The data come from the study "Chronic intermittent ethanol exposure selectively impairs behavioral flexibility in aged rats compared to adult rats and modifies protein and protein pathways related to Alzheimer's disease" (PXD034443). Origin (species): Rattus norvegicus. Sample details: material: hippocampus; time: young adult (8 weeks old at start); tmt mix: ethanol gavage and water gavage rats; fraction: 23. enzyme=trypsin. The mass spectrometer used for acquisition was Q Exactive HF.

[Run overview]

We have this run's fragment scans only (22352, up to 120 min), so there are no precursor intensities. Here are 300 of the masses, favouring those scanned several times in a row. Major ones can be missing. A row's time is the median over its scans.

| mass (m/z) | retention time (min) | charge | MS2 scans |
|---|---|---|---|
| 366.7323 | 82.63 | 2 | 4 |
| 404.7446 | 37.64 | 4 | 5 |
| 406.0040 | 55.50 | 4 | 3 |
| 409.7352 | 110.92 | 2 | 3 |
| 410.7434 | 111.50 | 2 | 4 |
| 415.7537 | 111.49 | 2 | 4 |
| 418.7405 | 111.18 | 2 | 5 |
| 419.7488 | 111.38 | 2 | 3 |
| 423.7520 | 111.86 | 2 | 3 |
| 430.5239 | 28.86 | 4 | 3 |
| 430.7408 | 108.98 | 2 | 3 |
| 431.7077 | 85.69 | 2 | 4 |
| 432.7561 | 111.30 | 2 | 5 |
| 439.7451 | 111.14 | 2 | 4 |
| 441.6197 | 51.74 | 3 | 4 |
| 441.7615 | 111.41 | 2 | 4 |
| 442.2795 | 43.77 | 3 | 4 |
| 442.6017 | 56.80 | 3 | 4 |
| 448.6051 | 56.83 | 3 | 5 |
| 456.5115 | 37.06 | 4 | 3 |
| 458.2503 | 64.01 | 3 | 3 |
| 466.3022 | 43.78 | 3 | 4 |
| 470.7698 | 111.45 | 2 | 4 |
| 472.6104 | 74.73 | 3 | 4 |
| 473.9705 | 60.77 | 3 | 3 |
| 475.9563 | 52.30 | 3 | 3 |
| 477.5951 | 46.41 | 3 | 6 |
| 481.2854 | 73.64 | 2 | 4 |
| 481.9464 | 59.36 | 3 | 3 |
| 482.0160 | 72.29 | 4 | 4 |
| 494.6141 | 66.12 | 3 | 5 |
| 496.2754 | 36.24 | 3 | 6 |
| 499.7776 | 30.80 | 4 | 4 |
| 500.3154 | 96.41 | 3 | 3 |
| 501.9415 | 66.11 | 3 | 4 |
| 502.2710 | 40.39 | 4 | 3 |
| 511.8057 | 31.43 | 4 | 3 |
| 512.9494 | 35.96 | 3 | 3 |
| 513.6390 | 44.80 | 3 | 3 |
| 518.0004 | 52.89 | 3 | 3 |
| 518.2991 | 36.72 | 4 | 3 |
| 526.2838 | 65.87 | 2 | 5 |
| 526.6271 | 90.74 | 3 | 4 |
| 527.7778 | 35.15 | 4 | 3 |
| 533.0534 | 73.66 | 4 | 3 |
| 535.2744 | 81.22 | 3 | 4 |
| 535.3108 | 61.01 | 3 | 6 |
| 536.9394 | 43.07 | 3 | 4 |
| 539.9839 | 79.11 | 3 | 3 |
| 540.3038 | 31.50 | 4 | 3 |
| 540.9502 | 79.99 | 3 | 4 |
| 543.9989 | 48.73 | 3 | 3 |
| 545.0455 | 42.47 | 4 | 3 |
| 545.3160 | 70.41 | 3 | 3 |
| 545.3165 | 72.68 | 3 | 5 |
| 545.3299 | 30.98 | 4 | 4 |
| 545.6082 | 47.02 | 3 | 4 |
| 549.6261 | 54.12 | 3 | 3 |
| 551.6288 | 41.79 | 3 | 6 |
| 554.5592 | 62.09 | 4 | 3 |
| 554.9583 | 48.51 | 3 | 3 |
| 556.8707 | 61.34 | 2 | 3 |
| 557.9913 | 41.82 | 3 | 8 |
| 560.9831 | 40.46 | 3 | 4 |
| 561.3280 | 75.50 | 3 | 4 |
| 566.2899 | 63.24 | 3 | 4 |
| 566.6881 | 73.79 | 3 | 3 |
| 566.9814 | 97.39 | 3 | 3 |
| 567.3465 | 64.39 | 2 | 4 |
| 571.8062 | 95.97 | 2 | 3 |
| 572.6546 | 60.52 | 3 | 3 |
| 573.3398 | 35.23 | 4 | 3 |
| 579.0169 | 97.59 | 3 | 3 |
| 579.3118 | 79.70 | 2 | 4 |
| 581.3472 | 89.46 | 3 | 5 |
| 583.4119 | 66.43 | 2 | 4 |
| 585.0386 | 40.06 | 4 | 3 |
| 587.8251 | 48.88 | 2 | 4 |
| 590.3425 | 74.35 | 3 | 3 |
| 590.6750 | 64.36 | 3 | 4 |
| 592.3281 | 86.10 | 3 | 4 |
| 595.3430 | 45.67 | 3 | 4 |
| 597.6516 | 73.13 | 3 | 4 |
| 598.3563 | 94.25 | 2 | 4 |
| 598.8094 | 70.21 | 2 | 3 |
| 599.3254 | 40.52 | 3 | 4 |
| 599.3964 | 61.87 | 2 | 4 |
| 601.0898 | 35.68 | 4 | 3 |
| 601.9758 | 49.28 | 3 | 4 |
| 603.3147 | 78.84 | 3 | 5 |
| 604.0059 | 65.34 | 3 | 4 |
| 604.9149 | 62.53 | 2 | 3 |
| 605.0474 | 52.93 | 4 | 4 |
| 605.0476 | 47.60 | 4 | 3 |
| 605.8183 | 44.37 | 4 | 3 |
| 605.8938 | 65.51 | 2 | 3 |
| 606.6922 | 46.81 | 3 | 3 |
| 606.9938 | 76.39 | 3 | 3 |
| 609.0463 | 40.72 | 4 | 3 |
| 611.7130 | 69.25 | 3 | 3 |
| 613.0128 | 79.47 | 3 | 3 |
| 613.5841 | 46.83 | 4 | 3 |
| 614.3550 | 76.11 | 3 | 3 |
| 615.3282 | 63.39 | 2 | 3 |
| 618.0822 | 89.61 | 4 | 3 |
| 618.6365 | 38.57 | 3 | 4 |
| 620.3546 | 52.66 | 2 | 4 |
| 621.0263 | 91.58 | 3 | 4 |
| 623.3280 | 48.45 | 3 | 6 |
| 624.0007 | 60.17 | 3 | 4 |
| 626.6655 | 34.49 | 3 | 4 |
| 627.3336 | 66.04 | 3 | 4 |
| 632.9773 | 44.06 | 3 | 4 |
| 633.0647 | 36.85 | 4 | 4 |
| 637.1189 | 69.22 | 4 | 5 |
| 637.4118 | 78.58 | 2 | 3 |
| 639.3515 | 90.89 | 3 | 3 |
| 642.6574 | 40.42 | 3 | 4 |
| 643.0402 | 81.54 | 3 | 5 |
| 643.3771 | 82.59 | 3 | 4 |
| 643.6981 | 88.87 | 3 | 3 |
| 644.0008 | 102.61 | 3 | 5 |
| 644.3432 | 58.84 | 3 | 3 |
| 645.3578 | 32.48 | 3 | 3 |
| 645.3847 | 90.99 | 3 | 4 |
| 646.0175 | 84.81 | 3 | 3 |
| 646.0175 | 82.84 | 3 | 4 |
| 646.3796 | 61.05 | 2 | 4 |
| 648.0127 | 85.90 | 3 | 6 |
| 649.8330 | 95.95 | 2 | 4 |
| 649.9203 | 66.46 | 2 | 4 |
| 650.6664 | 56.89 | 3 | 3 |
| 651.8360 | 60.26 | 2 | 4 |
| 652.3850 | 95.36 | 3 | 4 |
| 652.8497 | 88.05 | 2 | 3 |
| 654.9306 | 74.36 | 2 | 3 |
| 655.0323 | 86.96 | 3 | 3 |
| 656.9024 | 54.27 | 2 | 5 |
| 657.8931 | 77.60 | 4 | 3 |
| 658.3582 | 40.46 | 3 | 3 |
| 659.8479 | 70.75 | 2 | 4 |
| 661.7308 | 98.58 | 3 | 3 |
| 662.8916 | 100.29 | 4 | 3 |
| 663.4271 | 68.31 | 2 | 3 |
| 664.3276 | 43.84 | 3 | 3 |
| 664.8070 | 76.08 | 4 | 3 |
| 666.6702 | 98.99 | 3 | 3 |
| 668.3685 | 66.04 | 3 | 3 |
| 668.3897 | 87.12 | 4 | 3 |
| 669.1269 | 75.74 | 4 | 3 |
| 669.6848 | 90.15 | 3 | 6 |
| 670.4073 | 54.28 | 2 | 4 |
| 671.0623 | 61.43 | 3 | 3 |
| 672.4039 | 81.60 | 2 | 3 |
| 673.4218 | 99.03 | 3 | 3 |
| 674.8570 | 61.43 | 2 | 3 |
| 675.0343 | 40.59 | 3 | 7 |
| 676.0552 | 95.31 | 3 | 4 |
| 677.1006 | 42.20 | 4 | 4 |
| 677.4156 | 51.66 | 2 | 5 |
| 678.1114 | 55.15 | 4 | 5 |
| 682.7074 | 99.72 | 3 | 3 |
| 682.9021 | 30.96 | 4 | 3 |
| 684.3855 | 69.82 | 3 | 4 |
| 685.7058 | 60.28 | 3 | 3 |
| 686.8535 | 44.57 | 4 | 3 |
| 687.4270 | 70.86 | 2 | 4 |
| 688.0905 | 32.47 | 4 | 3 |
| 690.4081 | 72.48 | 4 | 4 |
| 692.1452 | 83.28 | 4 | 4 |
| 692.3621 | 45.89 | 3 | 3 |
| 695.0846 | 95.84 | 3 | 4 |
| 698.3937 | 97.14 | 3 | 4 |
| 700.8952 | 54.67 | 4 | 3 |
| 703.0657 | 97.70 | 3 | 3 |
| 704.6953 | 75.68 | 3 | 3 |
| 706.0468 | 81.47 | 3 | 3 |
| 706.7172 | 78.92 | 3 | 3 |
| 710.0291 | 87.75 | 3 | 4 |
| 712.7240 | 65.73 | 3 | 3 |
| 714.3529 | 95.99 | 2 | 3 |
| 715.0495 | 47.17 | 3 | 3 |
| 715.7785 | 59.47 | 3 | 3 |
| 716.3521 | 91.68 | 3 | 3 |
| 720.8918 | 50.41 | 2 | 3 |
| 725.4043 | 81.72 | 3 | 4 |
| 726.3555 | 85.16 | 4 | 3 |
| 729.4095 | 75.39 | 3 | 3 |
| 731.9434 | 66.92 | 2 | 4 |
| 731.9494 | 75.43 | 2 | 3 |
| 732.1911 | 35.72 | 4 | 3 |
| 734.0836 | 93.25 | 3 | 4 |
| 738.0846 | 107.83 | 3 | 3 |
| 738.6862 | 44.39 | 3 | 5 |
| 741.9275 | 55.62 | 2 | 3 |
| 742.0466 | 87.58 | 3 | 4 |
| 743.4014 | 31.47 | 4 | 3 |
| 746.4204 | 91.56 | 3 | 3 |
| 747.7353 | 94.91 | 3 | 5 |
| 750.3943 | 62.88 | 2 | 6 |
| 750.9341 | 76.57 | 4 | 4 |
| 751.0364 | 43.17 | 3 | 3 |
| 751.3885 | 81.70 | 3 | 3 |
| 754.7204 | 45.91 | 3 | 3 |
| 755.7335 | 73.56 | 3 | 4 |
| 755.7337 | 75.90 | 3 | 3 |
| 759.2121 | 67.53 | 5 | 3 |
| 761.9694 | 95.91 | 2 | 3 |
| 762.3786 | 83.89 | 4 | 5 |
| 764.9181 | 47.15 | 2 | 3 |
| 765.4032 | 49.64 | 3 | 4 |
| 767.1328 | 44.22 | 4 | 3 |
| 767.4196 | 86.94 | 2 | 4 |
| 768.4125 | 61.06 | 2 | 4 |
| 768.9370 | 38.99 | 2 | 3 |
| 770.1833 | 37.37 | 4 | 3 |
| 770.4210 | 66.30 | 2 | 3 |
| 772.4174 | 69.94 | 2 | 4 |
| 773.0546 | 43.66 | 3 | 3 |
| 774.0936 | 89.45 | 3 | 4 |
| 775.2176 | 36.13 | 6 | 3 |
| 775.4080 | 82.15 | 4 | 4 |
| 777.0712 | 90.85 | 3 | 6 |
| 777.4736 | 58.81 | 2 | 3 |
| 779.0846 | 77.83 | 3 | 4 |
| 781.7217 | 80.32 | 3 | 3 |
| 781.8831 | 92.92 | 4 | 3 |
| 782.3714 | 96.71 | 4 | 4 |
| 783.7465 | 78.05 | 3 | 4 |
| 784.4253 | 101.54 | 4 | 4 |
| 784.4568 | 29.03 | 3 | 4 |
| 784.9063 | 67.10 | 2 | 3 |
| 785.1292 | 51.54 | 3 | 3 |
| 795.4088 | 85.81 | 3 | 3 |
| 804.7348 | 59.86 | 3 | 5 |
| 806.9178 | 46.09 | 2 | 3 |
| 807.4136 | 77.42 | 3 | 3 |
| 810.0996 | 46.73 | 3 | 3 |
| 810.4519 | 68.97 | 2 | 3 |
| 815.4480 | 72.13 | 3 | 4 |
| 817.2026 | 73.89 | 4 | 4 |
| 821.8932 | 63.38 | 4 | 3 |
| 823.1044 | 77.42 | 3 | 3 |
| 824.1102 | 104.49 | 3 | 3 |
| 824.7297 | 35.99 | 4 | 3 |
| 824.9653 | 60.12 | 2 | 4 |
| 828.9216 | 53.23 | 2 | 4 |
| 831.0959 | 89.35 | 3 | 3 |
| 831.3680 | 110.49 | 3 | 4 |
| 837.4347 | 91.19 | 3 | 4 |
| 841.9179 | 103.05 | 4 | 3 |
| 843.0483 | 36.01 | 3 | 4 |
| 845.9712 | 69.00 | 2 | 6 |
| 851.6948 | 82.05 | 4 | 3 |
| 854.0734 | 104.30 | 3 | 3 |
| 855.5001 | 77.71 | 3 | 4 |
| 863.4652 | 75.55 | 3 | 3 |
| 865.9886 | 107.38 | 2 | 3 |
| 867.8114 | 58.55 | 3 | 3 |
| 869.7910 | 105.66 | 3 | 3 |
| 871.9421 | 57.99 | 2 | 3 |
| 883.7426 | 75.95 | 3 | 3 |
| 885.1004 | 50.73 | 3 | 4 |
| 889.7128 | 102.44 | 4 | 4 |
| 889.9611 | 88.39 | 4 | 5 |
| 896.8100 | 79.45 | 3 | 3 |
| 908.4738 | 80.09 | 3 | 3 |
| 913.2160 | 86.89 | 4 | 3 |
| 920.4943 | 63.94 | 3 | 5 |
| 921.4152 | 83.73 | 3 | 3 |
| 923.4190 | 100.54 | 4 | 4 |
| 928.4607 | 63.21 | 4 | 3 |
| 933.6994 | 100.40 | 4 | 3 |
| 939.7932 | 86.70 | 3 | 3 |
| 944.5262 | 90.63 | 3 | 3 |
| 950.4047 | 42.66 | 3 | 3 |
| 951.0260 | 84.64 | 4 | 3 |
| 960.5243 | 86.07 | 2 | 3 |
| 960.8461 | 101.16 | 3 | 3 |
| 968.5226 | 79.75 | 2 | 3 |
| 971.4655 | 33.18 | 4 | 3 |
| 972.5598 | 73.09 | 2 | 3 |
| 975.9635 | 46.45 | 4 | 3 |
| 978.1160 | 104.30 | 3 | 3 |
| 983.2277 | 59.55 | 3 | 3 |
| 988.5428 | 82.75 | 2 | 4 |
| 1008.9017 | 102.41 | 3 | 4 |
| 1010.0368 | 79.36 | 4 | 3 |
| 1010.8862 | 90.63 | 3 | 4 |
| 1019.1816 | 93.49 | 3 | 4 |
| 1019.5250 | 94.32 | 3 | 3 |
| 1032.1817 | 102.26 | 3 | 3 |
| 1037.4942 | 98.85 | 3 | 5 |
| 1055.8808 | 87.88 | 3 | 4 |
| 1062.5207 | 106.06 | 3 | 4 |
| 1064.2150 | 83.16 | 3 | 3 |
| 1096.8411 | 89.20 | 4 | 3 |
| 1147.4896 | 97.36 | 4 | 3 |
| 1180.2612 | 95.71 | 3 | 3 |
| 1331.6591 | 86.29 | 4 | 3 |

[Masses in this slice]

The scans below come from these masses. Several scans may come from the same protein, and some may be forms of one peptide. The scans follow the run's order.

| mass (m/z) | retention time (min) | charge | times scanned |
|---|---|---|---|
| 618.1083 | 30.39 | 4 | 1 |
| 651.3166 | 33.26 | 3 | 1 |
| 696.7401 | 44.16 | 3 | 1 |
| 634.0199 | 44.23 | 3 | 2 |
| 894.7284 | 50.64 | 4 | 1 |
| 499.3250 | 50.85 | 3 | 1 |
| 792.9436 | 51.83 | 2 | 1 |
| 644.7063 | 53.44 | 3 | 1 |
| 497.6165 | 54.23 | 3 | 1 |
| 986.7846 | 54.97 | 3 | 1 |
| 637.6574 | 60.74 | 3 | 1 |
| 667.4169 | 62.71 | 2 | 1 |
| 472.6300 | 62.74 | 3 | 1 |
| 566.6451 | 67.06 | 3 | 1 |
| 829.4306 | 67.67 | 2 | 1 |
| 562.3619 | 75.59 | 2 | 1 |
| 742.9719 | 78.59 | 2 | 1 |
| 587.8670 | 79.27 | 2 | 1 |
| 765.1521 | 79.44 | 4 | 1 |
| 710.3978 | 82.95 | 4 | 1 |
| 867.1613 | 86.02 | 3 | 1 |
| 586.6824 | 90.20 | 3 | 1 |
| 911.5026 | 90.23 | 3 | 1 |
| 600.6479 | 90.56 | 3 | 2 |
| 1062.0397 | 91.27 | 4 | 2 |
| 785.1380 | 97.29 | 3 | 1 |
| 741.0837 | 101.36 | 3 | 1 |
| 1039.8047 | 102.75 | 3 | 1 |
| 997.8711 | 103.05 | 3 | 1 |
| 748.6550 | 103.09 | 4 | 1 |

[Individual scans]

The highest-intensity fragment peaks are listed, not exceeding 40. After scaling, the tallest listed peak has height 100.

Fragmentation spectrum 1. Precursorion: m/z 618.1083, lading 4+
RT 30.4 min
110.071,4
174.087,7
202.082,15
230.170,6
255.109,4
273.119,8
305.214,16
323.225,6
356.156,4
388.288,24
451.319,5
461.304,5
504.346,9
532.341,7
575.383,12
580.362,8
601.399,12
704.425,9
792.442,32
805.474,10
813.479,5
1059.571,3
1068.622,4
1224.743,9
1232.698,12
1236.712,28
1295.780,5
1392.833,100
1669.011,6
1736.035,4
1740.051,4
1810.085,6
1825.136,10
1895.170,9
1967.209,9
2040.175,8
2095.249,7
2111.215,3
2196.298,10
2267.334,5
ID: NSATEAAK[+304.2071]PAK[+304.2071]PDEK[+304.2071]
Estimated confidence: 99%
Peak assignments: y7+ = 1392.83, y4+ = 792.44, whole tag = 305.21, b2+ = 202.08, AAK[+304.2071] internal = 575.38, AK[+304.2071]P internal = 601.40, y8+ = 1825.14, y10+ = 1967.21, y5+ = 1224.74, AK[+304.2071] internal = 504.35, EAAK[+304.2071] internal = 704.43, y2+ = 580.36, b3+ = 273.12, a2+ = 174.09, y6+ = 1295.78, y1+ = 451.32, PAK[+304.2071]PD internal = 813.48, b3-H2O+ = 255.11, b4-H2O+ = 356.16, b8-H2O+ = 1059.57

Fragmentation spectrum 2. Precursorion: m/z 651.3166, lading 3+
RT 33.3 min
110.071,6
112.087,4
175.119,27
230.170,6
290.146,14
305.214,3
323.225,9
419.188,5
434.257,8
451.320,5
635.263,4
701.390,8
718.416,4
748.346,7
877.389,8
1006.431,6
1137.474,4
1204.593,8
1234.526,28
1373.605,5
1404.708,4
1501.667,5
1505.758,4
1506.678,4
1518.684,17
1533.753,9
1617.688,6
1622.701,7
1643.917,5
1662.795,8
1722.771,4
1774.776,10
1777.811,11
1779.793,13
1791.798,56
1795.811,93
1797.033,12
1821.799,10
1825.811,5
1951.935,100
ID: [+304.2071]-EQRPMEELSEEDR
Estimated confidence: 99%
Peak assignments: precursor+ = 1951.94, y10+ = 1234.53, y1+ = 175.12, y12+ = 1518.68, y2+ = 290.15, b12+ = 1777.81, b10+ = 1533.75, b1+ = 434.26, y7+ = 877.39, b11+ = 1662.80, b3-NH3+ = 701.39, b7+ = 1204.59, y6+ = 748.35, y8+ = 1006.43, y3+ = 419.19, y11-NH3+ = 1373.61, y12-NH3+ = 1501.67, y5+ = 635.26, b3+ = 718.42, b9+ = 1404.71, imm R-NH3 = 112.09, y9+ = 1137.47, a10+ = 1505.76, whole tag = 305.21

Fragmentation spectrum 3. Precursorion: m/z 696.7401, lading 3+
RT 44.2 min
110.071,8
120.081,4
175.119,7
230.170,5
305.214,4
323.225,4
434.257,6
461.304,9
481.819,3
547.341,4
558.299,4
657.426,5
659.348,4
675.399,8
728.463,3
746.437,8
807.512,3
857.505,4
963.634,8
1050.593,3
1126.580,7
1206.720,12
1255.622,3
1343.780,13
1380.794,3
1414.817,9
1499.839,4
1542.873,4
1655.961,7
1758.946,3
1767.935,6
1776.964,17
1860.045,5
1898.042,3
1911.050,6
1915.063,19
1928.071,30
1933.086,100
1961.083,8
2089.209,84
ID: [+304.2071]-ELQAHGADELLK[+304.2071]R
Estimated confidence: 90%
Peak assignments: b4+ = 746.44, imm H = 110.07, b3+ = 675.40, b8+ = 1126.58, y1+ = 175.12, b1+ = 434.26, b2+ = 547.34, whole tag = 305.21, y5++ = 481.82, b9+ = 1255.62

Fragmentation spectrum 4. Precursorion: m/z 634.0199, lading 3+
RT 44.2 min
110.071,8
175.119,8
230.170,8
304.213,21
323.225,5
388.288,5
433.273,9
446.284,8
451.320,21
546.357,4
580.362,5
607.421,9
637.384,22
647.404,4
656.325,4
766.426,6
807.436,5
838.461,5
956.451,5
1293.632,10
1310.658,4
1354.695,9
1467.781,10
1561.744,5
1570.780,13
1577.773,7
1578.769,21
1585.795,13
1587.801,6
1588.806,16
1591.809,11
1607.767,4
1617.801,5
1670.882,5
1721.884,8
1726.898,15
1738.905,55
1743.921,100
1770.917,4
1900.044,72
ID: [+304.2071]-QLTC[+57.0215]LEEDK[+304.2071]R
Estimated confidence: 99%
Peak assignments: precursor+ = 1900.04, y2++ = 304.21, b8+ = 1293.63, y9+ = 1467.78, b1+ = 433.27, y2+ = 607.42, y8+ = 1354.70, y1+ = 175.12, b4+ = 807.44, b2+ = 546.36, b3+ = 647.40

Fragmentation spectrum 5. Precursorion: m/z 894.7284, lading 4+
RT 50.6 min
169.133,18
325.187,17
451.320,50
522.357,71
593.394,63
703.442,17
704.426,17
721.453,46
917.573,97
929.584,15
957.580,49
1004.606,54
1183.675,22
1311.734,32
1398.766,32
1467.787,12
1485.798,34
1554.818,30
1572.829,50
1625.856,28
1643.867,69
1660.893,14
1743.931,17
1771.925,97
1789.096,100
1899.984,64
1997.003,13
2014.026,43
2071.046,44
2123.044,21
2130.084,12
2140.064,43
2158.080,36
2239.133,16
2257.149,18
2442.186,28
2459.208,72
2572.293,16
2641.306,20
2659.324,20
ID: [+304.2071]-ARPSQLPEQSSSAQQNGSVSDISPVQAAK[+304.2071]
Estimated confidence: 99%
Peak assignments: y6+ = 917.57, b14+ = 1771.93, b21+ = 2459.21, y2+ = 522.36, b13+ = 1643.87, b15+ = 1899.98, y3+ = 593.39, y7+ = 1004.61, y1+ = 451.32, b12+ = 1572.83, b6+ = 957.58, y4+ = 721.45, b17+ = 2071.05, b18-H2O+ = 2140.06, b16+ = 2014.03, b18+ = 2158.08, b11+ = 1485.80, b9+ = 1311.73, b10+ = 1398.77, b12-H2O+ = 1554.82, b21-NH3+ = 2442.19, b13-H2O+ = 1625.86, b8+ = 1183.68, b23-H2O+ = 2641.31, b23+ = 2659.32, b19+ = 2257.15, y4-H2O+ = 703.44, PVQ internal = 325.19, y4-NH3+ = 704.43, a14+ = 1743.93, b19-H2O+ = 2239.13, b22+ = 2572.29, a6+ = 929.58, b16-NH3+ = 1997.00, a18+ = 2130.08, b11-H2O+ = 1467.79

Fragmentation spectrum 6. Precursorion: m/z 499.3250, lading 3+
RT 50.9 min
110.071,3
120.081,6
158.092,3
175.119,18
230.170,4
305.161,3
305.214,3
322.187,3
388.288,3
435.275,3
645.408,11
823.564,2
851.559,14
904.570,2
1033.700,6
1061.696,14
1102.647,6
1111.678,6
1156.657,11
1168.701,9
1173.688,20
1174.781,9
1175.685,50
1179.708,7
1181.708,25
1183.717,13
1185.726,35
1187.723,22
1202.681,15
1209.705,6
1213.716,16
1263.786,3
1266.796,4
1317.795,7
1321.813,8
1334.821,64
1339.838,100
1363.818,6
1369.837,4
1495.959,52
ID: [+304.2071]-NK[+304.2071]PLLFR
Estimated confidence: 70%
Peak assignments: precursor+ = 1495.96, y1+ = 175.12, b2+ = 851.56, b4+ = 1061.70, y5+ = 645.41, b5+ = 1174.78, imm F = 120.08, a4+ = 1033.70, y2-NH3+ = 305.16, y1-NH3+ = 158.09, whole tag = 305.21, y2+ = 322.19, y3+ = 435.28, a2+ = 823.56

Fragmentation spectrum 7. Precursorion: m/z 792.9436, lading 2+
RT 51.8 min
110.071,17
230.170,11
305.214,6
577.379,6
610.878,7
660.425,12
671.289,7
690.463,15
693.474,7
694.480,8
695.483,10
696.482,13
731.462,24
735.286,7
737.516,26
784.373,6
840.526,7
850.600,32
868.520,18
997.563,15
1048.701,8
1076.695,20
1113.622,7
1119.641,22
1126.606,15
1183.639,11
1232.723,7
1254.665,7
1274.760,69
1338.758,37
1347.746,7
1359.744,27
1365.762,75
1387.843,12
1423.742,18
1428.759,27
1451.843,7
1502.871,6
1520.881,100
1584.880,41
ID: [+304.2071]-K[+304.2071]LPEM[+15.9949]DID
Estimated confidence: 99%
Peak assignments: b6-CH4SO+ = 1274.76, precursor+ = 1584.88, b6+ = 1338.76, b2+ = 850.60, b1+ = 737.52, b4+ = 1076.70, b7-CH4SO+ = 1387.84, a4+ = 1048.70, y6-CH4SO+ = 671.29, b7+ = 1451.84, y6+ = 735.29, whole tag = 305.21, y7-CH4SO+ = 784.37

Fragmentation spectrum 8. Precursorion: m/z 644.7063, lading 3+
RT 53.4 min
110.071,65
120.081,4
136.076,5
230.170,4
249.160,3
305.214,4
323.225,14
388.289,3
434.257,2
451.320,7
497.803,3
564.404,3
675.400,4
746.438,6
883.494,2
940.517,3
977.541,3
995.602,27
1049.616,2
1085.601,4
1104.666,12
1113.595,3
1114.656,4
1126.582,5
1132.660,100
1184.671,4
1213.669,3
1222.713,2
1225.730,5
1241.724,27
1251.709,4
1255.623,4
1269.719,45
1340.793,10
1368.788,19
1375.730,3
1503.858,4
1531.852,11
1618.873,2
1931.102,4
Relative to scan 3, this peptide measures about 156.10 Da lighter. Recurring here: that scan's b1+, b3+, b4+, b8+ and b9+.
ID: [+304.2071]-ELQAHGADELLK[+304.2071]
Estimated confidence: 99%
Peak assignments: imm H = 110.07, y1+ = 451.32, b4+ = 746.44, b8+ = 1126.58, b9+ = 1255.62, b3+ = 675.40, whole tag = 305.21, y2+ = 564.40, b6+ = 940.52, b1+ = 434.26, y7+ = 1049.62, b5+ = 883.49

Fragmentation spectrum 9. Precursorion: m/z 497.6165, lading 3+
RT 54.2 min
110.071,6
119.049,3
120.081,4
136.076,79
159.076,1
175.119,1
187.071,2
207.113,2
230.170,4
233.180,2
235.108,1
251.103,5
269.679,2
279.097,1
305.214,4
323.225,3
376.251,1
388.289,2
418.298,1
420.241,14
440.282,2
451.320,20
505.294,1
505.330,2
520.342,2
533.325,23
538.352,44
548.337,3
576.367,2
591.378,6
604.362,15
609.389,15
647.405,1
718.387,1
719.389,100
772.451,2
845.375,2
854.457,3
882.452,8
ID: [+304.2071]-DLADYASK[+304.2071]
Estimated confidence: 99%
Peak assignments: b4+ = 719.39, imm Y = 136.08, y2+ = 538.35, b2+ = 533.33, y1+ = 451.32, y3+ = 609.39, b3+ = 604.36, b1+ = 420.24, b5+ = 882.45, y3-H2O+ = 591.38, DY-CO internal = 251.10, whole tag = 305.21, a5+ = 854.46, y2-H2O+ = 520.34, YA-CO internal = 207.11, a2+ = 505.33, AD internal = 187.07, a3+ = 576.37, y4+ = 772.45, y2++ = 269.68, AS internal = 159.08, DY internal = 279.10, YA internal = 235.11

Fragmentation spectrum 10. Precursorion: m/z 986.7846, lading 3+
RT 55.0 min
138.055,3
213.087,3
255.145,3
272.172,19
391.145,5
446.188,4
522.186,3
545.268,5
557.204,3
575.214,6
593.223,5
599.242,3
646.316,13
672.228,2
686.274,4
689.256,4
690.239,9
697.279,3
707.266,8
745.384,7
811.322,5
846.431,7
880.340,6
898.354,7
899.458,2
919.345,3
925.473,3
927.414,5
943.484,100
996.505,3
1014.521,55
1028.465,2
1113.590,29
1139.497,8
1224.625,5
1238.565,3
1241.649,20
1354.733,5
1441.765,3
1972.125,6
ID: TSSDMANPDPDGSQNSLQVAPTVTSGEPR
Estimated confidence: 99%
Peak assignments: y9+ = 943.48, y10+ = 1014.52, y11+ = 1113.59, y12+ = 1241.65, y2+ = 272.17, y6+ = 646.32, b7-NH3+ = 690.24, b7+ = 707.27, y7+ = 745.38, y8+ = 846.43, b6-H2O+ = 575.21, b6+ = 593.22, y13+ = 1354.73, y12-NH3+ = 1224.63, b4+ = 391.15, y5+ = 545.27, b7-H2O+ = 689.26, y2-NH3+ = 255.15, b9+ = 919.35, y9-H2O+ = 925.47, y14+ = 1441.77, PDGSQN internal = 599.24, b5+ = 522.19, y10-H2O+ = 996.51, PD internal = 213.09

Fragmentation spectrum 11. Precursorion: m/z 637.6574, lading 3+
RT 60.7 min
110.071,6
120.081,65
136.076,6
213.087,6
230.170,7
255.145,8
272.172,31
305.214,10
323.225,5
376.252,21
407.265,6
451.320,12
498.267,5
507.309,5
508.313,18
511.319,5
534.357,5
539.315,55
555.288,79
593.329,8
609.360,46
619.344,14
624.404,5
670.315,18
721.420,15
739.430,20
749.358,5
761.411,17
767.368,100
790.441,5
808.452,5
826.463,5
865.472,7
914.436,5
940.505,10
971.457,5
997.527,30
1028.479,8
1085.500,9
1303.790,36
ID: [+304.2071]-AYLSSGGGFPDGPEPR
Estimated confidence: 99%
Peak assignments: y7+ = 767.37, y5+ = 555.29, imm F = 120.08, b2+ = 539.32, y2+ = 272.17, b8+ = 997.53, b1+ = 376.25, b4+ = 739.43, y6+ = 670.32, b4-H2O+ = 721.42, b7+ = 940.51, whole tag = 305.21, y11+ = 1085.50, y10+ = 1028.48, y2-NH3+ = 255.15, b6-H2O+ = 865.47, imm Y = 136.08, PD internal = 213.09, y8+ = 914.44, y9+ = 971.46, b5-H2O+ = 808.45, y4+ = 498.27, a3+ = 624.40, y7-H2O+ = 749.36, b5+ = 826.46, a2+ = 511.32

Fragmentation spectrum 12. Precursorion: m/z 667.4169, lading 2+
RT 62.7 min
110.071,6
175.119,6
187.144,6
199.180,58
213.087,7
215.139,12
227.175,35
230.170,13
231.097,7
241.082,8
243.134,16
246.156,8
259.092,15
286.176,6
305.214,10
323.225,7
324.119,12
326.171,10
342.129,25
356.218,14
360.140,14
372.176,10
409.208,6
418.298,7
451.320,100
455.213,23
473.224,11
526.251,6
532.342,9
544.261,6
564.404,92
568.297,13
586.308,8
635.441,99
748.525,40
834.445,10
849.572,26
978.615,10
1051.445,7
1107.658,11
ID: IIEETLALK[+304.2071]
Estimated confidence: 99%
Peak assignments: y1+ = 451.32, y3+ = 635.44, y2+ = 564.40, a2+ = 199.18, y4+ = 748.53, b2+ = 227.18, y5+ = 849.57, EET-H2O internal = 342.13, IE internal = 243.13, EE internal = 259.09, EET internal = 360.14, b3+ = 356.22, b5-H2O+ = 568.30, TL internal = 215.14, y7+ = 1107.66, IEET internal = 473.22, y6+ = 978.62, IEE internal = 372.18, whole tag = 305.21, EE-H2O internal = 241.08, b5+ = 586.31, ET-H2O internal = 213.09, ET internal = 231.10, TL-CO internal = 187.14, TLA internal = 286.18

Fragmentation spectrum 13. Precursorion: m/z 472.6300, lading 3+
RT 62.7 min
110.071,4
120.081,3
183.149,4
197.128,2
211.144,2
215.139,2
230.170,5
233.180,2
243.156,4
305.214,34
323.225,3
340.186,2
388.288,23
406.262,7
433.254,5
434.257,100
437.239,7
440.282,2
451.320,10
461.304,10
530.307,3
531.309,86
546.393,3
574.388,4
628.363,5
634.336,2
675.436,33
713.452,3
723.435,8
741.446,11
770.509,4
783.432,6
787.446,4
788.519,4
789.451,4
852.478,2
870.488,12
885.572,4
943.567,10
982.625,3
ID: unidentified

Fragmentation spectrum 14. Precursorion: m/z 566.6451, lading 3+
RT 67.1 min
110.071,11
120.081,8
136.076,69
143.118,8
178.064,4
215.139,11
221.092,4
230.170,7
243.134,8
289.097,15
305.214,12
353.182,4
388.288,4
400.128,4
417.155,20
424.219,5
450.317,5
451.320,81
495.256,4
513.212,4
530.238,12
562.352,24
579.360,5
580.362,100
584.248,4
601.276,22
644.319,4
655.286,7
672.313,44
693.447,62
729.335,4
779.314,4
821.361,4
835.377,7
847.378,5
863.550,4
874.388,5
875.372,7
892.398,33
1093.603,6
ID: C[+57.0215]QQLAAYGILEK[+304.2071]
Estimated confidence: 99%
Peak assignments: y2+ = 580.36, y1+ = 451.32, imm Y = 136.08, y3+ = 693.45, b6+ = 672.31, b8+ = 892.40, y2-H2O+ = 562.35, b5+ = 601.28, b3+ = 417.16, b2+ = 289.10, whole tag = 305.21, b4+ = 530.24, LE-CO internal = 215.14, LE internal = 243.13, b7+ = 835.38, b8-NH3+ = 875.37, b6-NH3+ = 655.29, b8-H2O+ = 874.39, y5+ = 863.55, b3-NH3+ = 400.13, a6+ = 644.32, YG internal = 221.09, b5-NH3+ = 584.25, b4-NH3+ = 513.21

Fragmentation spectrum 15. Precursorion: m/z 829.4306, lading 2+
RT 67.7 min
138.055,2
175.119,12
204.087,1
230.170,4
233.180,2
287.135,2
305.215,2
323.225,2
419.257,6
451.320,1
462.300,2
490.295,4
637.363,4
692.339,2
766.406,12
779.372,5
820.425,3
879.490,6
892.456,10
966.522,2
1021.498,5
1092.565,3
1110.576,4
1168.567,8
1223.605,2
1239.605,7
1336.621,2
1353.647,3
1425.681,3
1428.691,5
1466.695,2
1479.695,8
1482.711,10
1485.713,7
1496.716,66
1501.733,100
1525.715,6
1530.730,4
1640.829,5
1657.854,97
ID: [+304.2071]-NAFEISGSMIER
Estimated confidence: 99%
Peak assignments: precursor+ = 1657.85, b4+ = 766.41, y1+ = 175.12, y8+ = 892.46, y10+ = 1168.57, y11+ = 1239.61, b5+ = 879.49, b1+ = 419.26, y7+ = 779.37, y9+ = 1021.50, b2+ = 490.30, b8+ = 1110.58, b3+ = 637.36, precursor-H2O++ = 820.43, b8-H2O+ = 1092.57, y6+ = 692.34, whole tag = 305.22, b6+ = 966.52, b9-H2O+ = 1223.61, a2+ = 462.30, y2-NH3+ = 287.14

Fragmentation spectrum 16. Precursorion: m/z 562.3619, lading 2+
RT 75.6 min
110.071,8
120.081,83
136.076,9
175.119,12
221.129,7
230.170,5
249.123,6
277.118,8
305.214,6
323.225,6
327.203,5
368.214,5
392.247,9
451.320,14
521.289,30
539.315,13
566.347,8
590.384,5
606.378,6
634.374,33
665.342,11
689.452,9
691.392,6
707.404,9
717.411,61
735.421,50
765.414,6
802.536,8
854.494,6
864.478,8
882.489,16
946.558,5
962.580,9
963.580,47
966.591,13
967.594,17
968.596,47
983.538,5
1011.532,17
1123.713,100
ID: [+304.2071]-AITVLFR
Estimated confidence: 95%
Peak assignments: precursor+ = 1123.71, imm F = 120.08, y1+ = 175.12, b4+ = 689.45, b5+ = 802.54, whole tag = 305.21, b3+ = 590.38

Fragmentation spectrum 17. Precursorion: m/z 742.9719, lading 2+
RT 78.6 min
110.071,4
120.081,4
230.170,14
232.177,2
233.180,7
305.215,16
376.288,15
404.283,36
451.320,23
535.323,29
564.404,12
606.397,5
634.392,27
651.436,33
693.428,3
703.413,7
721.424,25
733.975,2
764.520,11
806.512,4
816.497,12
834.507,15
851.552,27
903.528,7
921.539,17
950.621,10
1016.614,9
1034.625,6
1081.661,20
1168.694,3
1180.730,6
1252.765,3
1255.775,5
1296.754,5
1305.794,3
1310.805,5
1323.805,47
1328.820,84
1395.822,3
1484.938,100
ID: [+304.2071]-VMVSISLK[+304.2071]
Estimated confidence: 99%
Peak assignments: precursor+ = 1484.94, b1+ = 404.28, y3+ = 651.44, b2+ = 535.32, y5+ = 851.55, b3+ = 634.39, b4+ = 721.42, y1+ = 451.32, y7+ = 1081.66, b6+ = 921.54, whole tag = 305.22, a1+ = 376.29, b5+ = 834.51, y2+ = 564.40, b5-H2O+ = 816.50, y4+ = 764.52, y6+ = 950.62, b7-H2O+ = 1016.61, b4-H2O+ = 703.41, b6-H2O+ = 903.53, b7+ = 1034.63, a3+ = 606.40, a5+ = 806.51, a4+ = 693.43

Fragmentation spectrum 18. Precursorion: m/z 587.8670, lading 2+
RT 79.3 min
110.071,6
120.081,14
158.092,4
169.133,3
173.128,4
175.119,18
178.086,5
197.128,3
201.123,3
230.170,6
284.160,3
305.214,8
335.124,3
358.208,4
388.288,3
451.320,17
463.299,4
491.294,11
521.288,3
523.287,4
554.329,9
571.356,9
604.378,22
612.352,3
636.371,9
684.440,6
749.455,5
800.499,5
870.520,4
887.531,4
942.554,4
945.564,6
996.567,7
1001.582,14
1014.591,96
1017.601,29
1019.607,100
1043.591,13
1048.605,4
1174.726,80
ID: [+304.2071]-WLPVSLR
Estimated confidence: 90%
Could also be: [+304.2071]-WIPVSLR, probability 10%
The sequence fits with Ile and with Leu.
Peak assignments (first sequence): precursor+ = 1174.73, b2+ = 604.38, y1+ = 175.12, b1+ = 491.29, y5-NH3+ = 554.33, y5+ = 571.36, whole tag = 305.21, y6+ = 684.44, b4+ = 800.50, b5+ = 887.53, y3-NH3+ = 358.21, y1-NH3+ = 158.09, a1+ = 463.30

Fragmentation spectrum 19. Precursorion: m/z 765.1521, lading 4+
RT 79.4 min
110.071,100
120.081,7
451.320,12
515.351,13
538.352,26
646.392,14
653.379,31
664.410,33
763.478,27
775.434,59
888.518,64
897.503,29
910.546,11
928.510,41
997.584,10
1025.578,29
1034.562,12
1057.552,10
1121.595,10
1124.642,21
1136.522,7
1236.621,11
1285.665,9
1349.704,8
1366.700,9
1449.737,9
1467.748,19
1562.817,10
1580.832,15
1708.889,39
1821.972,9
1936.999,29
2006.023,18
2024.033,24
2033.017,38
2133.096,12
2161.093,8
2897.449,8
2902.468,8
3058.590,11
ID: [+304.2071]-PIMELHPEDTLQIDSHMLDSK[+304.2071]
Estimated confidence: 99%
Peak assignments: imm H = 110.07, b5+ = 888.52, b4+ = 775.43, b12+ = 1708.89, y15+ = 2033.02, y3+ = 653.38, b6+ = 1025.58, b14+ = 1937.00, y5+ = 897.50, y2+ = 538.35, b15+ = 2024.03, b10+ = 1467.75, b15-H2O+ = 2006.02, b11+ = 1580.83, b3+ = 646.39, b2+ = 515.35, y1+ = 451.32, a16+ = 2133.10, y6+ = 1034.56, y8+ = 1236.62, y7+ = 1121.60, a6+ = 997.58, b11-H2O+ = 1562.82, b13+ = 1821.97, b10-H2O+ = 1449.74, b9+ = 1366.70, b16+ = 2161.09, y9+ = 1349.70

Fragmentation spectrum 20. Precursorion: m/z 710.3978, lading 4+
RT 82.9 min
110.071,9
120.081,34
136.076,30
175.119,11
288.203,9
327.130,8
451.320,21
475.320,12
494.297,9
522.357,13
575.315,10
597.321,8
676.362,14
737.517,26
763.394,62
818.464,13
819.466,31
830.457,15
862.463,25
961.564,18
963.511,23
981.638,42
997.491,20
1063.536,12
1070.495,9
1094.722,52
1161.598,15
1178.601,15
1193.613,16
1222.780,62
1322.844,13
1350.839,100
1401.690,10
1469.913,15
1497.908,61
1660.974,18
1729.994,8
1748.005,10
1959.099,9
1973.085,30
ID: [+304.2071]-K[+304.2071]PFLQQFYSQTVSTASELR
Estimated confidence: 99%
Peak assignments: b6+ = 1350.84, b5+ = 1222.78, y7+ = 763.39, b7+ = 1497.91, b4+ = 1094.72, b3+ = 981.64, imm F = 120.08, imm Y = 136.08, b1+ = 737.52, y8+ = 862.46, y9+ = 963.51, b8+ = 1660.97, a7+ = 1469.91, y11+ = 1178.60, y6+ = 676.36, a6+ = 1322.84, y1+ = 175.12, y5+ = 575.32, b9+ = 1748.01, y2+ = 288.20, b11-H2O+ = 1959.10, b9-H2O+ = 1729.99

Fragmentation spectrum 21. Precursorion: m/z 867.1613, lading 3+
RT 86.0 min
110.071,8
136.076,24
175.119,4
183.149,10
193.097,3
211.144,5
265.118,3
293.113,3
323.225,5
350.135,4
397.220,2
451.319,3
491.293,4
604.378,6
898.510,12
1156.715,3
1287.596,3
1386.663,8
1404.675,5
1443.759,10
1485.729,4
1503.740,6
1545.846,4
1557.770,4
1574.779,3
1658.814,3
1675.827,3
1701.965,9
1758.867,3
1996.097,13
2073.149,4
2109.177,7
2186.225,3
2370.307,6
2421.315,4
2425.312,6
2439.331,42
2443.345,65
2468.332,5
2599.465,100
Relative to scan 18, this peptide measures about 1424.74 Da heavier. The peaks in common include scan 18's b1+, b2+ and y1+. Shifted by that mass: that scan's y5+ to 1996.10 (y20+ here), y6+ to 2109.18 (y21+ here).
ID: [+304.2071]-WLPVSLRPVYADAAGTALPAAR
Estimated confidence: 90%
Peak assignments: precursor+ = 2599.47, imm Y = 136.08, y20+ = 1996.10, y10+ = 898.51, y15+ = 1443.76, b12+ = 1701.97, y21+ = 2109.18, b2+ = 604.38, b17+ = 2073.15, b1+ = 491.29, y1+ = 175.12, YAD internal = 350.14, b7+ = 1156.72, b18+ = 2186.23, y4-NH3+ = 397.22

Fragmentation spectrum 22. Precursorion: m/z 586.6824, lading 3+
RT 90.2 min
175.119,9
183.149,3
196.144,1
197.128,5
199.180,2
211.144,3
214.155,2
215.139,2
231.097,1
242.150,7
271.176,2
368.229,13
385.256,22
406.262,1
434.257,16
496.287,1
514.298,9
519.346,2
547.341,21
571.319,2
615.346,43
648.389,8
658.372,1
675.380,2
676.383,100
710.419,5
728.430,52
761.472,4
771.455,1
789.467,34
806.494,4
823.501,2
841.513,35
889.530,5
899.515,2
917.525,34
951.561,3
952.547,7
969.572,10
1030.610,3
ID: [+304.2071]-ELELQILTEPIR
Estimated confidence: 99%
Peak assignments: b3+ = 676.38, y6+ = 728.43, y5+ = 615.35, y7+ = 841.51, b5+ = 917.53, b4+ = 789.47, y3+ = 385.26, b2+ = 547.34, b1+ = 434.26, y3-NH3+ = 368.23, y8+ = 969.57, y1+ = 175.12, y4+ = 514.30, a3+ = 648.39, y8-NH3+ = 952.55, LQ internal = 242.15, a5+ = 889.53, y6-H2O+ = 710.42, LT-H2O internal = 197.13, a4+ = 761.47, PI-CO internal = 183.15, b6+ = 1030.61, y8-H2O+ = 951.56, PI internal = 211.14, y7-H2O+ = 823.50, a2+ = 519.35, LQ-CO internal = 214.16, y2-NH3+ = 271.18, LT internal = 215.14, b5-H2O+ = 899.52, y4-H2O+ = 496.29, b3-H2O+ = 658.37, a1+ = 406.26, TE internal = 231.10, b4-H2O+ = 771.46

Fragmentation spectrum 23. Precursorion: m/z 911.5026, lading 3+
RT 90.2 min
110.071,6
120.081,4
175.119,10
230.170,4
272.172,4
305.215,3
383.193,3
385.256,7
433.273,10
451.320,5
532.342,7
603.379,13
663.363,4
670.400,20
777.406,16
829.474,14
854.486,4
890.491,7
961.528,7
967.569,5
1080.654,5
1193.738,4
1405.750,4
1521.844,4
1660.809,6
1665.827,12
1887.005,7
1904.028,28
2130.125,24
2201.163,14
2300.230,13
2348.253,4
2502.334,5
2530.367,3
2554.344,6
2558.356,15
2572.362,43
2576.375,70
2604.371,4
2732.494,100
ID: [+304.2071]-QVAPEPGVEVTFYLLDREPLR
Estimated confidence: 90%
Peak assignments: precursor+ = 2732.49, y16+ = 1904.03, y18+ = 2130.13, y5+ = 670.40, b5+ = 829.47, y19+ = 2201.16, b3+ = 603.38, y20+ = 2300.23, b1+ = 433.27, y1+ = 175.12, y3+ = 385.26, b2+ = 532.34, y16-NH3+ = 1887.01, y12+ = 1521.84, b18+ = 2348.25, imm F = 120.08, y11-NH3+ = 1405.75, EPGV internal = 383.19, whole tag = 305.22

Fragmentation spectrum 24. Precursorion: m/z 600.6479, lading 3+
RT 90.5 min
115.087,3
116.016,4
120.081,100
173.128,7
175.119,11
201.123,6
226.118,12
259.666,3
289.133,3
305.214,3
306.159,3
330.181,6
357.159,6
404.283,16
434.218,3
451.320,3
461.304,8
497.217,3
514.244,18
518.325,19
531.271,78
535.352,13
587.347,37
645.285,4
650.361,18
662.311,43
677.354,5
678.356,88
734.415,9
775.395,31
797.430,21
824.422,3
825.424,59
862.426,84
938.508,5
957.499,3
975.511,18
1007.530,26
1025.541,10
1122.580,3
ID: [+304.2071]-VGGC[+57.0215]FLSLMPQMR
Estimated confidence: 99%
Peak assignments: imm F = 120.08, b4+ = 678.36, y7+ = 862.43, y4+ = 531.27, b5+ = 825.42, y5+ = 662.31, y6+ = 775.40, b7-H2O+ = 1007.53, a5+ = 797.43, b3+ = 518.33, a4+ = 650.36, y4-NH3+ = 514.24, y8+ = 975.51, b1+ = 404.28, PQ internal = 226.12, y1+ = 175.12, b7+ = 1025.54, b2+ = 461.30, LS-CO internal = 173.13, LS internal = 201.12, MPQ internal = 357.16, b6+ = 938.51, y5-NH3+ = 645.29, y9+ = 1122.58, y2+ = 306.16, y3+ = 434.22, y8-H2O+ = 957.50, whole tag = 305.21, y2-NH3+ = 289.13

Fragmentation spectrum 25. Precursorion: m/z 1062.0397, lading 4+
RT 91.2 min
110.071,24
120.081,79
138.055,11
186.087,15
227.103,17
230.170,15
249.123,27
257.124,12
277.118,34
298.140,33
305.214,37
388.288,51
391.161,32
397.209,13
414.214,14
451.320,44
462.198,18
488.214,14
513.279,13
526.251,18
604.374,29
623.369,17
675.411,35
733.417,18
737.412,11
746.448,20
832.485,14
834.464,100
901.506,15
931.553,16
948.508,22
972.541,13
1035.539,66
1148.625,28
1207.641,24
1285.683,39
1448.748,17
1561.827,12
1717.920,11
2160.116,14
ID: FENAAAGNK[+304.2071]PEAVEVTFADFDGVLYHISNPNGDK[+304.2071]
Estimated confidence: 90%
Peak assignments: y5+ = 834.46, imm F = 120.08, y7+ = 1035.54, y1+ = 451.32, y9+ = 1285.68, whole tag = 305.21, AGNK[+304.2071] internal = 675.41, b2+ = 277.12, PEA internal = 298.14, b3+ = 391.16, GNK[+304.2071] internal = 604.37, y8+ = 1148.63, a2+ = 249.12, imm H = 110.07, b9+ = 1207.64, y6+ = 948.51, b4+ = 462.20, PEAVE internal = 526.25, y3+ = 623.37, y10+ = 1448.75, PE internal = 227.10, NA internal = 186.09, LYH internal = 414.21, VLYH internal = 513.28, PEAV internal = 397.21, y11+ = 1561.83, NAA internal = 257.12, y13+ = 1717.92, y4+ = 737.41

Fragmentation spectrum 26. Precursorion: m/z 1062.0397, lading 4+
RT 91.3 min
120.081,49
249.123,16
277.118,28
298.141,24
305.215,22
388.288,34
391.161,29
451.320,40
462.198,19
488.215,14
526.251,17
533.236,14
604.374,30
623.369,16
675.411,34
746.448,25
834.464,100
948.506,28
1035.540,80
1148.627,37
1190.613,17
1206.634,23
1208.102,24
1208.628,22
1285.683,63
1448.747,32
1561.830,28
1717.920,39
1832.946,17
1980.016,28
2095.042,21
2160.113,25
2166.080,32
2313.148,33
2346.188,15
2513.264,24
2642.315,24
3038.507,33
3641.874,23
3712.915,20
Same precursor as scan 25 and at about the same time. Shared peaks include that scan's y5+, y6+, y7+, y8+, y9+, y10+, y11+ and y13+.
ID: FENAAAGNK[+304.2071]PEAVEVTFADFDGVLYHISNPNGDK[+304.2071]
Estimated confidence: 99%
Peak assignments: y5+ = 834.46, y7+ = 1035.54, y9+ = 1285.68, imm F = 120.08, y1+ = 451.32, y13+ = 1717.92, y8+ = 1148.63, AGNK[+304.2071] internal = 675.41, y18+ = 2313.15, y25+ = 3038.51, y10+ = 1448.75, y17+ = 2166.08, GNK[+304.2071] internal = 604.37, b3+ = 391.16, y6+ = 948.51, y11+ = 1561.83, y15+ = 1980.02, b2+ = 277.12, PEA internal = 298.14, y21+ = 2642.32, y20+ = 2513.26, y28+ = 3641.87, whole tag = 305.22, y16+ = 2095.04, y29+ = 3712.92, b4+ = 462.20, b9-NH3+ = 1190.61, PEAVE internal = 526.25, y14+ = 1832.95, a2+ = 249.12, y3+ = 623.37, b5+ = 533.24

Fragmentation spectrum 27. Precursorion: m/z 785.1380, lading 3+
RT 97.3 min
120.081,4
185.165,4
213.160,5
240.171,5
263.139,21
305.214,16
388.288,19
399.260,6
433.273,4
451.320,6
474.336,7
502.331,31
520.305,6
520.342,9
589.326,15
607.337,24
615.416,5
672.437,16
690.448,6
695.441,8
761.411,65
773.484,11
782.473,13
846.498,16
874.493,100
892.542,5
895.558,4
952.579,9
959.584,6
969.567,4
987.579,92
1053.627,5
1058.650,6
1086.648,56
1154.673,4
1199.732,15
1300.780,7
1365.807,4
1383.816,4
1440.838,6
ID: [+304.2071]-GASSPGILVLTTGLSK[+304.2071]PF
Estimated confidence: 99%
Peak assignments: b7+ = 874.49, b8+ = 987.58, b6+ = 761.41, b9+ = 1086.65, SK[+304.2071]-H2O internal = 502.33, b4+ = 607.34, y2+ = 263.14, whole tag = 305.21, a7+ = 846.50, b4-H2O+ = 589.33, b10+ = 1199.73, y4+ = 782.47, y6+ = 952.58, SK[+304.2071] internal = 520.34, y3+ = 695.44, b11+ = 1300.78, GLSK[+304.2071] internal = 690.45, a9+ = 1058.65, b3+ = 520.31, b13-H2O+ = 1440.84, a8+ = 959.58, LV internal = 213.16, y7+ = 1053.63, b2+ = 433.27, y8+ = 1154.67, y5+ = 895.56, b8-H2O+ = 969.57, b12-H2O+ = 1383.82, imm F = 120.08, LV-CO internal = 185.17

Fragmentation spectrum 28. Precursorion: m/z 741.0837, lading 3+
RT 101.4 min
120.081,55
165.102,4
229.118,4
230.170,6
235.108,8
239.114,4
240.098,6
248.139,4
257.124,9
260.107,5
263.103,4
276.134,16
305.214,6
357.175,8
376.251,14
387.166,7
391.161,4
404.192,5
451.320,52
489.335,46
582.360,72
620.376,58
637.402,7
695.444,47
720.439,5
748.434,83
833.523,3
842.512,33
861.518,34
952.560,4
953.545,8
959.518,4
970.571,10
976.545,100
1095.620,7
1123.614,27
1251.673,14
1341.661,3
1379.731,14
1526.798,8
ID: [+304.2071]-ALMQLDFQQFLMK[+304.2071]
Estimated confidence: 99%
Peak assignments: b6+ = 976.55, b4+ = 748.43, y2+ = 582.36, b3+ = 620.38, imm F = 120.08, y1+ = 451.32, y3+ = 695.44, b2+ = 489.34, b5+ = 861.52, y4+ = 842.51, b7+ = 1123.61, FQ internal = 276.13, b1+ = 376.25, b9+ = 1379.73, b8+ = 1251.67, y5+ = 970.57, QQ internal = 257.12, b10+ = 1526.80, DF-CO internal = 235.11, QLD internal = 357.18, y5-NH3+ = 953.55, a7+ = 1095.62, whole tag = 305.21, a4+ = 720.44, FQQ internal = 404.19, MQ internal = 260.11, DF internal = 263.10, b6-NH3+ = 959.52, DFQ internal = 391.16, FQ-CO internal = 248.14, LD internal = 229.12, a5+ = 833.52

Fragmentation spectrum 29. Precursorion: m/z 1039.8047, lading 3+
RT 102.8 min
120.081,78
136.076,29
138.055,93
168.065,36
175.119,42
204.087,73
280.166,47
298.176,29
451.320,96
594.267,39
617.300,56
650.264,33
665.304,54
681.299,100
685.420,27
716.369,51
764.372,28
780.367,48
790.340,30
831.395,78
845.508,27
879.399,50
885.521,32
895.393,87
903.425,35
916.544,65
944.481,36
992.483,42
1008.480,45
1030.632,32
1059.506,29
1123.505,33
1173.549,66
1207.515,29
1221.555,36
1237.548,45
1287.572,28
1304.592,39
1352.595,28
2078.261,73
ID: LMSANASDLPLSIEC[+57.0215]FMNDIDVSGTM[+15.9949]NR
Estimated confidence: 90%
Peak assignments: y6+ = 681.30, y8+ = 895.39, imm F = 120.08, y8-CH4SO+ = 831.40, y11-CH4SO+ = 1173.55, y6-CH4SO+ = 617.30, y7-CH4SO+ = 716.37, y7+ = 780.37, PLS-H2O internal = 280.17, y9+ = 1008.48, y11+ = 1237.55, y1+ = 175.12, y12-CH4SO+ = 1304.59, y5+ = 594.27, y9-CH4SO+ = 944.48, b9+ = 903.43, y10+ = 1123.51, b8+ = 790.34, y10-CH4SO+ = 1059.51, PLS internal = 298.18

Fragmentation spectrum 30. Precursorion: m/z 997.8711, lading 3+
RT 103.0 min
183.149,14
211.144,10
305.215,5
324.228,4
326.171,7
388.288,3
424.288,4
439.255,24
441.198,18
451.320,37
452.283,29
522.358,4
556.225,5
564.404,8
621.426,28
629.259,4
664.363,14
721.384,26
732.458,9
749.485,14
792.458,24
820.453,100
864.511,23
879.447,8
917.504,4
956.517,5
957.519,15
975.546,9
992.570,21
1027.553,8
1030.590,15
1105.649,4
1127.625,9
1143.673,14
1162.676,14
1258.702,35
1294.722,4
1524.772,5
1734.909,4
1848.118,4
ID: [+304.2071]-FPDGVPLLDPIDDMGIQDQGLK[+304.2071]
Estimated confidence: 99%
Peak assignments: b5+ = 820.45, y1+ = 451.32, b9+ = 1258.70, b1+ = 452.28, y3+ = 621.43, b4+ = 721.38, a5+ = 792.46, PLLD internal = 439.26, y5+ = 864.51, y6+ = 992.57, DPID internal = 441.20, b7+ = 1030.59, PL-CO internal = 183.15, y8+ = 1162.68, b8+ = 1143.67, y4+ = 749.49, b3+ = 664.36, PL internal = 211.14, y6-NH3+ = 975.55, y4-NH3+ = 732.46, y2+ = 564.40, LDP internal = 326.17, whole tag = 305.22, PIDDMG internal = 629.26, b6+ = 917.50, a1+ = 424.29, y7+ = 1105.65, PLL internal = 324.23

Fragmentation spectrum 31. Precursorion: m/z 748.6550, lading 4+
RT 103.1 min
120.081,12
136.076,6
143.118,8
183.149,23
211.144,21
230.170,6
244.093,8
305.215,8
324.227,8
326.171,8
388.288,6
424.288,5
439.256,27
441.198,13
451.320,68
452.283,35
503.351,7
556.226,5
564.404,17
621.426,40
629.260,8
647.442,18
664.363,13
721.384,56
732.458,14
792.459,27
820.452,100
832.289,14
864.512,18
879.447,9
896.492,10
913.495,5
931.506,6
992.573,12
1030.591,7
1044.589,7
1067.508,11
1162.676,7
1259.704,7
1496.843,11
The same neutral mass as scan 30, at another charge and at about the same time. Recurring here: scan 30's b5+, b7+, y1+, y2+, y3+, y5+, y6+ and y8+.
ID: [+304.2071]-FPDGVPLLDPIDDMGIQDQGLK[+304.2071]
Estimated confidence: 99%
Peak assignments: b5+ = 820.45, y1+ = 451.32, b4+ = 721.38, y3+ = 621.43, b1+ = 452.28, PLLD internal = 439.26, a5+ = 792.46, PL-CO internal = 183.15, PL internal = 211.14, y5+ = 864.51, y2+ = 564.40, y4-NH3+ = 732.46, DPID internal = 441.20, b3+ = 664.36, y6+ = 992.57, imm F = 120.08, PLL internal = 324.23, whole tag = 305.22, LDP internal = 326.17, QD internal = 244.09, PIDDMG internal = 629.26, y8+ = 1162.68, b7+ = 1030.59, a1+ = 424.29

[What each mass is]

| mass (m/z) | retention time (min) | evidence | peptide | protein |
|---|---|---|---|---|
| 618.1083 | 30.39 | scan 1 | NSATEAAK[+304.2071]PAK[+304.2071]PDEK[+304.2071] | Mtrex |
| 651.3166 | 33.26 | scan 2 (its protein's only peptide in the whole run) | [+304.2071]-EQRPMEELSEEDR | Fmnl1 (rests on one peptide) |
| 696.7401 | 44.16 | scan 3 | [+304.2071]-ELQAHGADELLK[+304.2071]R | Arpc2 |
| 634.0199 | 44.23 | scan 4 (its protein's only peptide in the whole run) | [+304.2071]-QLTC[+57.0215]LEEDK[+304.2071]R | Cacna1c (rests on one peptide) |
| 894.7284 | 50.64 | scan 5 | [+304.2071]-ARPSQLPEQSSSAQQNGSVSDISPVQAAK[+304.2071] | Kif2a |
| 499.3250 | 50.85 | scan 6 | [+304.2071]-NK[+304.2071]PLLFR (uncertain) | Lcmt1, if the peptide is right |
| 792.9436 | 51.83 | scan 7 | [+304.2071]-K[+304.2071]LPEM[+15.9949]DID | Hspa4 |
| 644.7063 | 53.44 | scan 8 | [+304.2071]-ELQAHGADELLK[+304.2071] | Arpc2 |
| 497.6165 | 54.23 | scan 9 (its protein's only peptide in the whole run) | [+304.2071]-DLADYASK[+304.2071] | Ube4a (rests on one peptide) |
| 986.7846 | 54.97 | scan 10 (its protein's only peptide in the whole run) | TSSDMANPDPDGSQNSLQVAPTVTSGEPR | Pitpnm1 (rests on one peptide) |
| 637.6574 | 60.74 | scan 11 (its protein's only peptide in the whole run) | [+304.2071]-AYLSSGGGFPDGPEPR | Arvcf (rests on one peptide) |
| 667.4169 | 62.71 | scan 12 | IIEETLALK[+304.2071] | Arpc2 |
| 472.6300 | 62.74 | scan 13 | unknown | - |
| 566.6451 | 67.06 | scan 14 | C[+57.0215]QQLAAYGILEK[+304.2071] | Cops4 |
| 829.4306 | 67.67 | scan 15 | [+304.2071]-NAFEISGSMIER | Arhgef7 |
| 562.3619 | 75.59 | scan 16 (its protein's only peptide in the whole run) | [+304.2071]-AITVLFR | Nalcn (rests on one peptide) |
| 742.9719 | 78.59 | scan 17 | [+304.2071]-VMVSISLK[+304.2071] | Arpc2 |
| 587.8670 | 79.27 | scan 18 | [+304.2071]-WLPVSLR | Btbd17 |
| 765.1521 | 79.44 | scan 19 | [+304.2071]-PIMELHPEDTLQIDSHMLDSK[+304.2071] | Lcmt1 |
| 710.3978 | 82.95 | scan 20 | [+304.2071]-K[+304.2071]PFLQQFYSQTVSTASELR | Vps50 |
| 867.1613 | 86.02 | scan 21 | [+304.2071]-WLPVSLRPVYADAAGTALPAAR | Btbd17 |
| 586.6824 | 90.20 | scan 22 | [+304.2071]-ELELQILTEPIR | Arhgef7 |
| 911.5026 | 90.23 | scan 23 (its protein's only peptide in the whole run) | [+304.2071]-QVAPEPGVEVTFYLLDREPLR | Jak1 (rests on one peptide) |
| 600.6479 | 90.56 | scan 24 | [+304.2071]-VGGC[+57.0215]FLSLMPQMR | Arhgef7 |
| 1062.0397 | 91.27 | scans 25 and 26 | FENAAAGNK[+304.2071]PEAVEVTFADFDGVLYHISNPNGDK[+304.2071] | Arpc2 |
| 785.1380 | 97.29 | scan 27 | [+304.2071]-GASSPGILVLTTGLSK[+304.2071]PF | Arhgef7 |
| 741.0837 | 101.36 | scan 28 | [+304.2071]-ALMQLDFQQFLMK[+304.2071] | Vps50 |
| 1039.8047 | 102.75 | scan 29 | LMSANASDLPLSIEC[+57.0215]FMNDIDVSGTM[+15.9949]NR | Hspa4 |
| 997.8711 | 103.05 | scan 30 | [+304.2071]-FPDGVPLLDPIDDMGIQDQGLK[+304.2071] | Mtrex |
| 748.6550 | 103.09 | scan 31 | [+304.2071]-FPDGVPLLDPIDDMGIQDQGLK[+304.2071] | Mtrex |

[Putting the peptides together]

- Scans 1, 30 and 31: 2 peptides of Exosome RNA helicase MTR4 (Mtrex, A0A8I5ZXU0). These scans cover residues 709-723 and 770-791 of its 1109 residues.
- Scans 3, 8, 12, 17, 25 and 26: 5 peptides of Actin-related protein 2/3 complex subunit 2 (Arpc2, P85970). These scans cover residues 10-52, 55-62 and 66-78 of its 300 residues.
- Scans 7 and 29: 2 peptides of Heat shock 70 kDa protein 4 (Hspa4, O88600). These scans cover residues 276-303 and 833-840 of its 840 residues.
- Scans 15, 22, 24 and 27: 4 peptides of Rho guanine nucleotide exchange factor 7 (Arhgef7, O55043). These scans cover residues 168-180, 212-229, 278-289 and 366-377 of its 646 residues.
- Scans 18 and 21: 2 peptides of BTB/POZ domain-containing protein 17 (Btbd17, A6HKJ0). These scans cover residues 393-414 of its 507 residues.
- Scans 20 and 28: 2 peptides of Syndetin (Vps50, F1LSG8). These scans cover residues 759-777 and 875-887 of its 964 residues.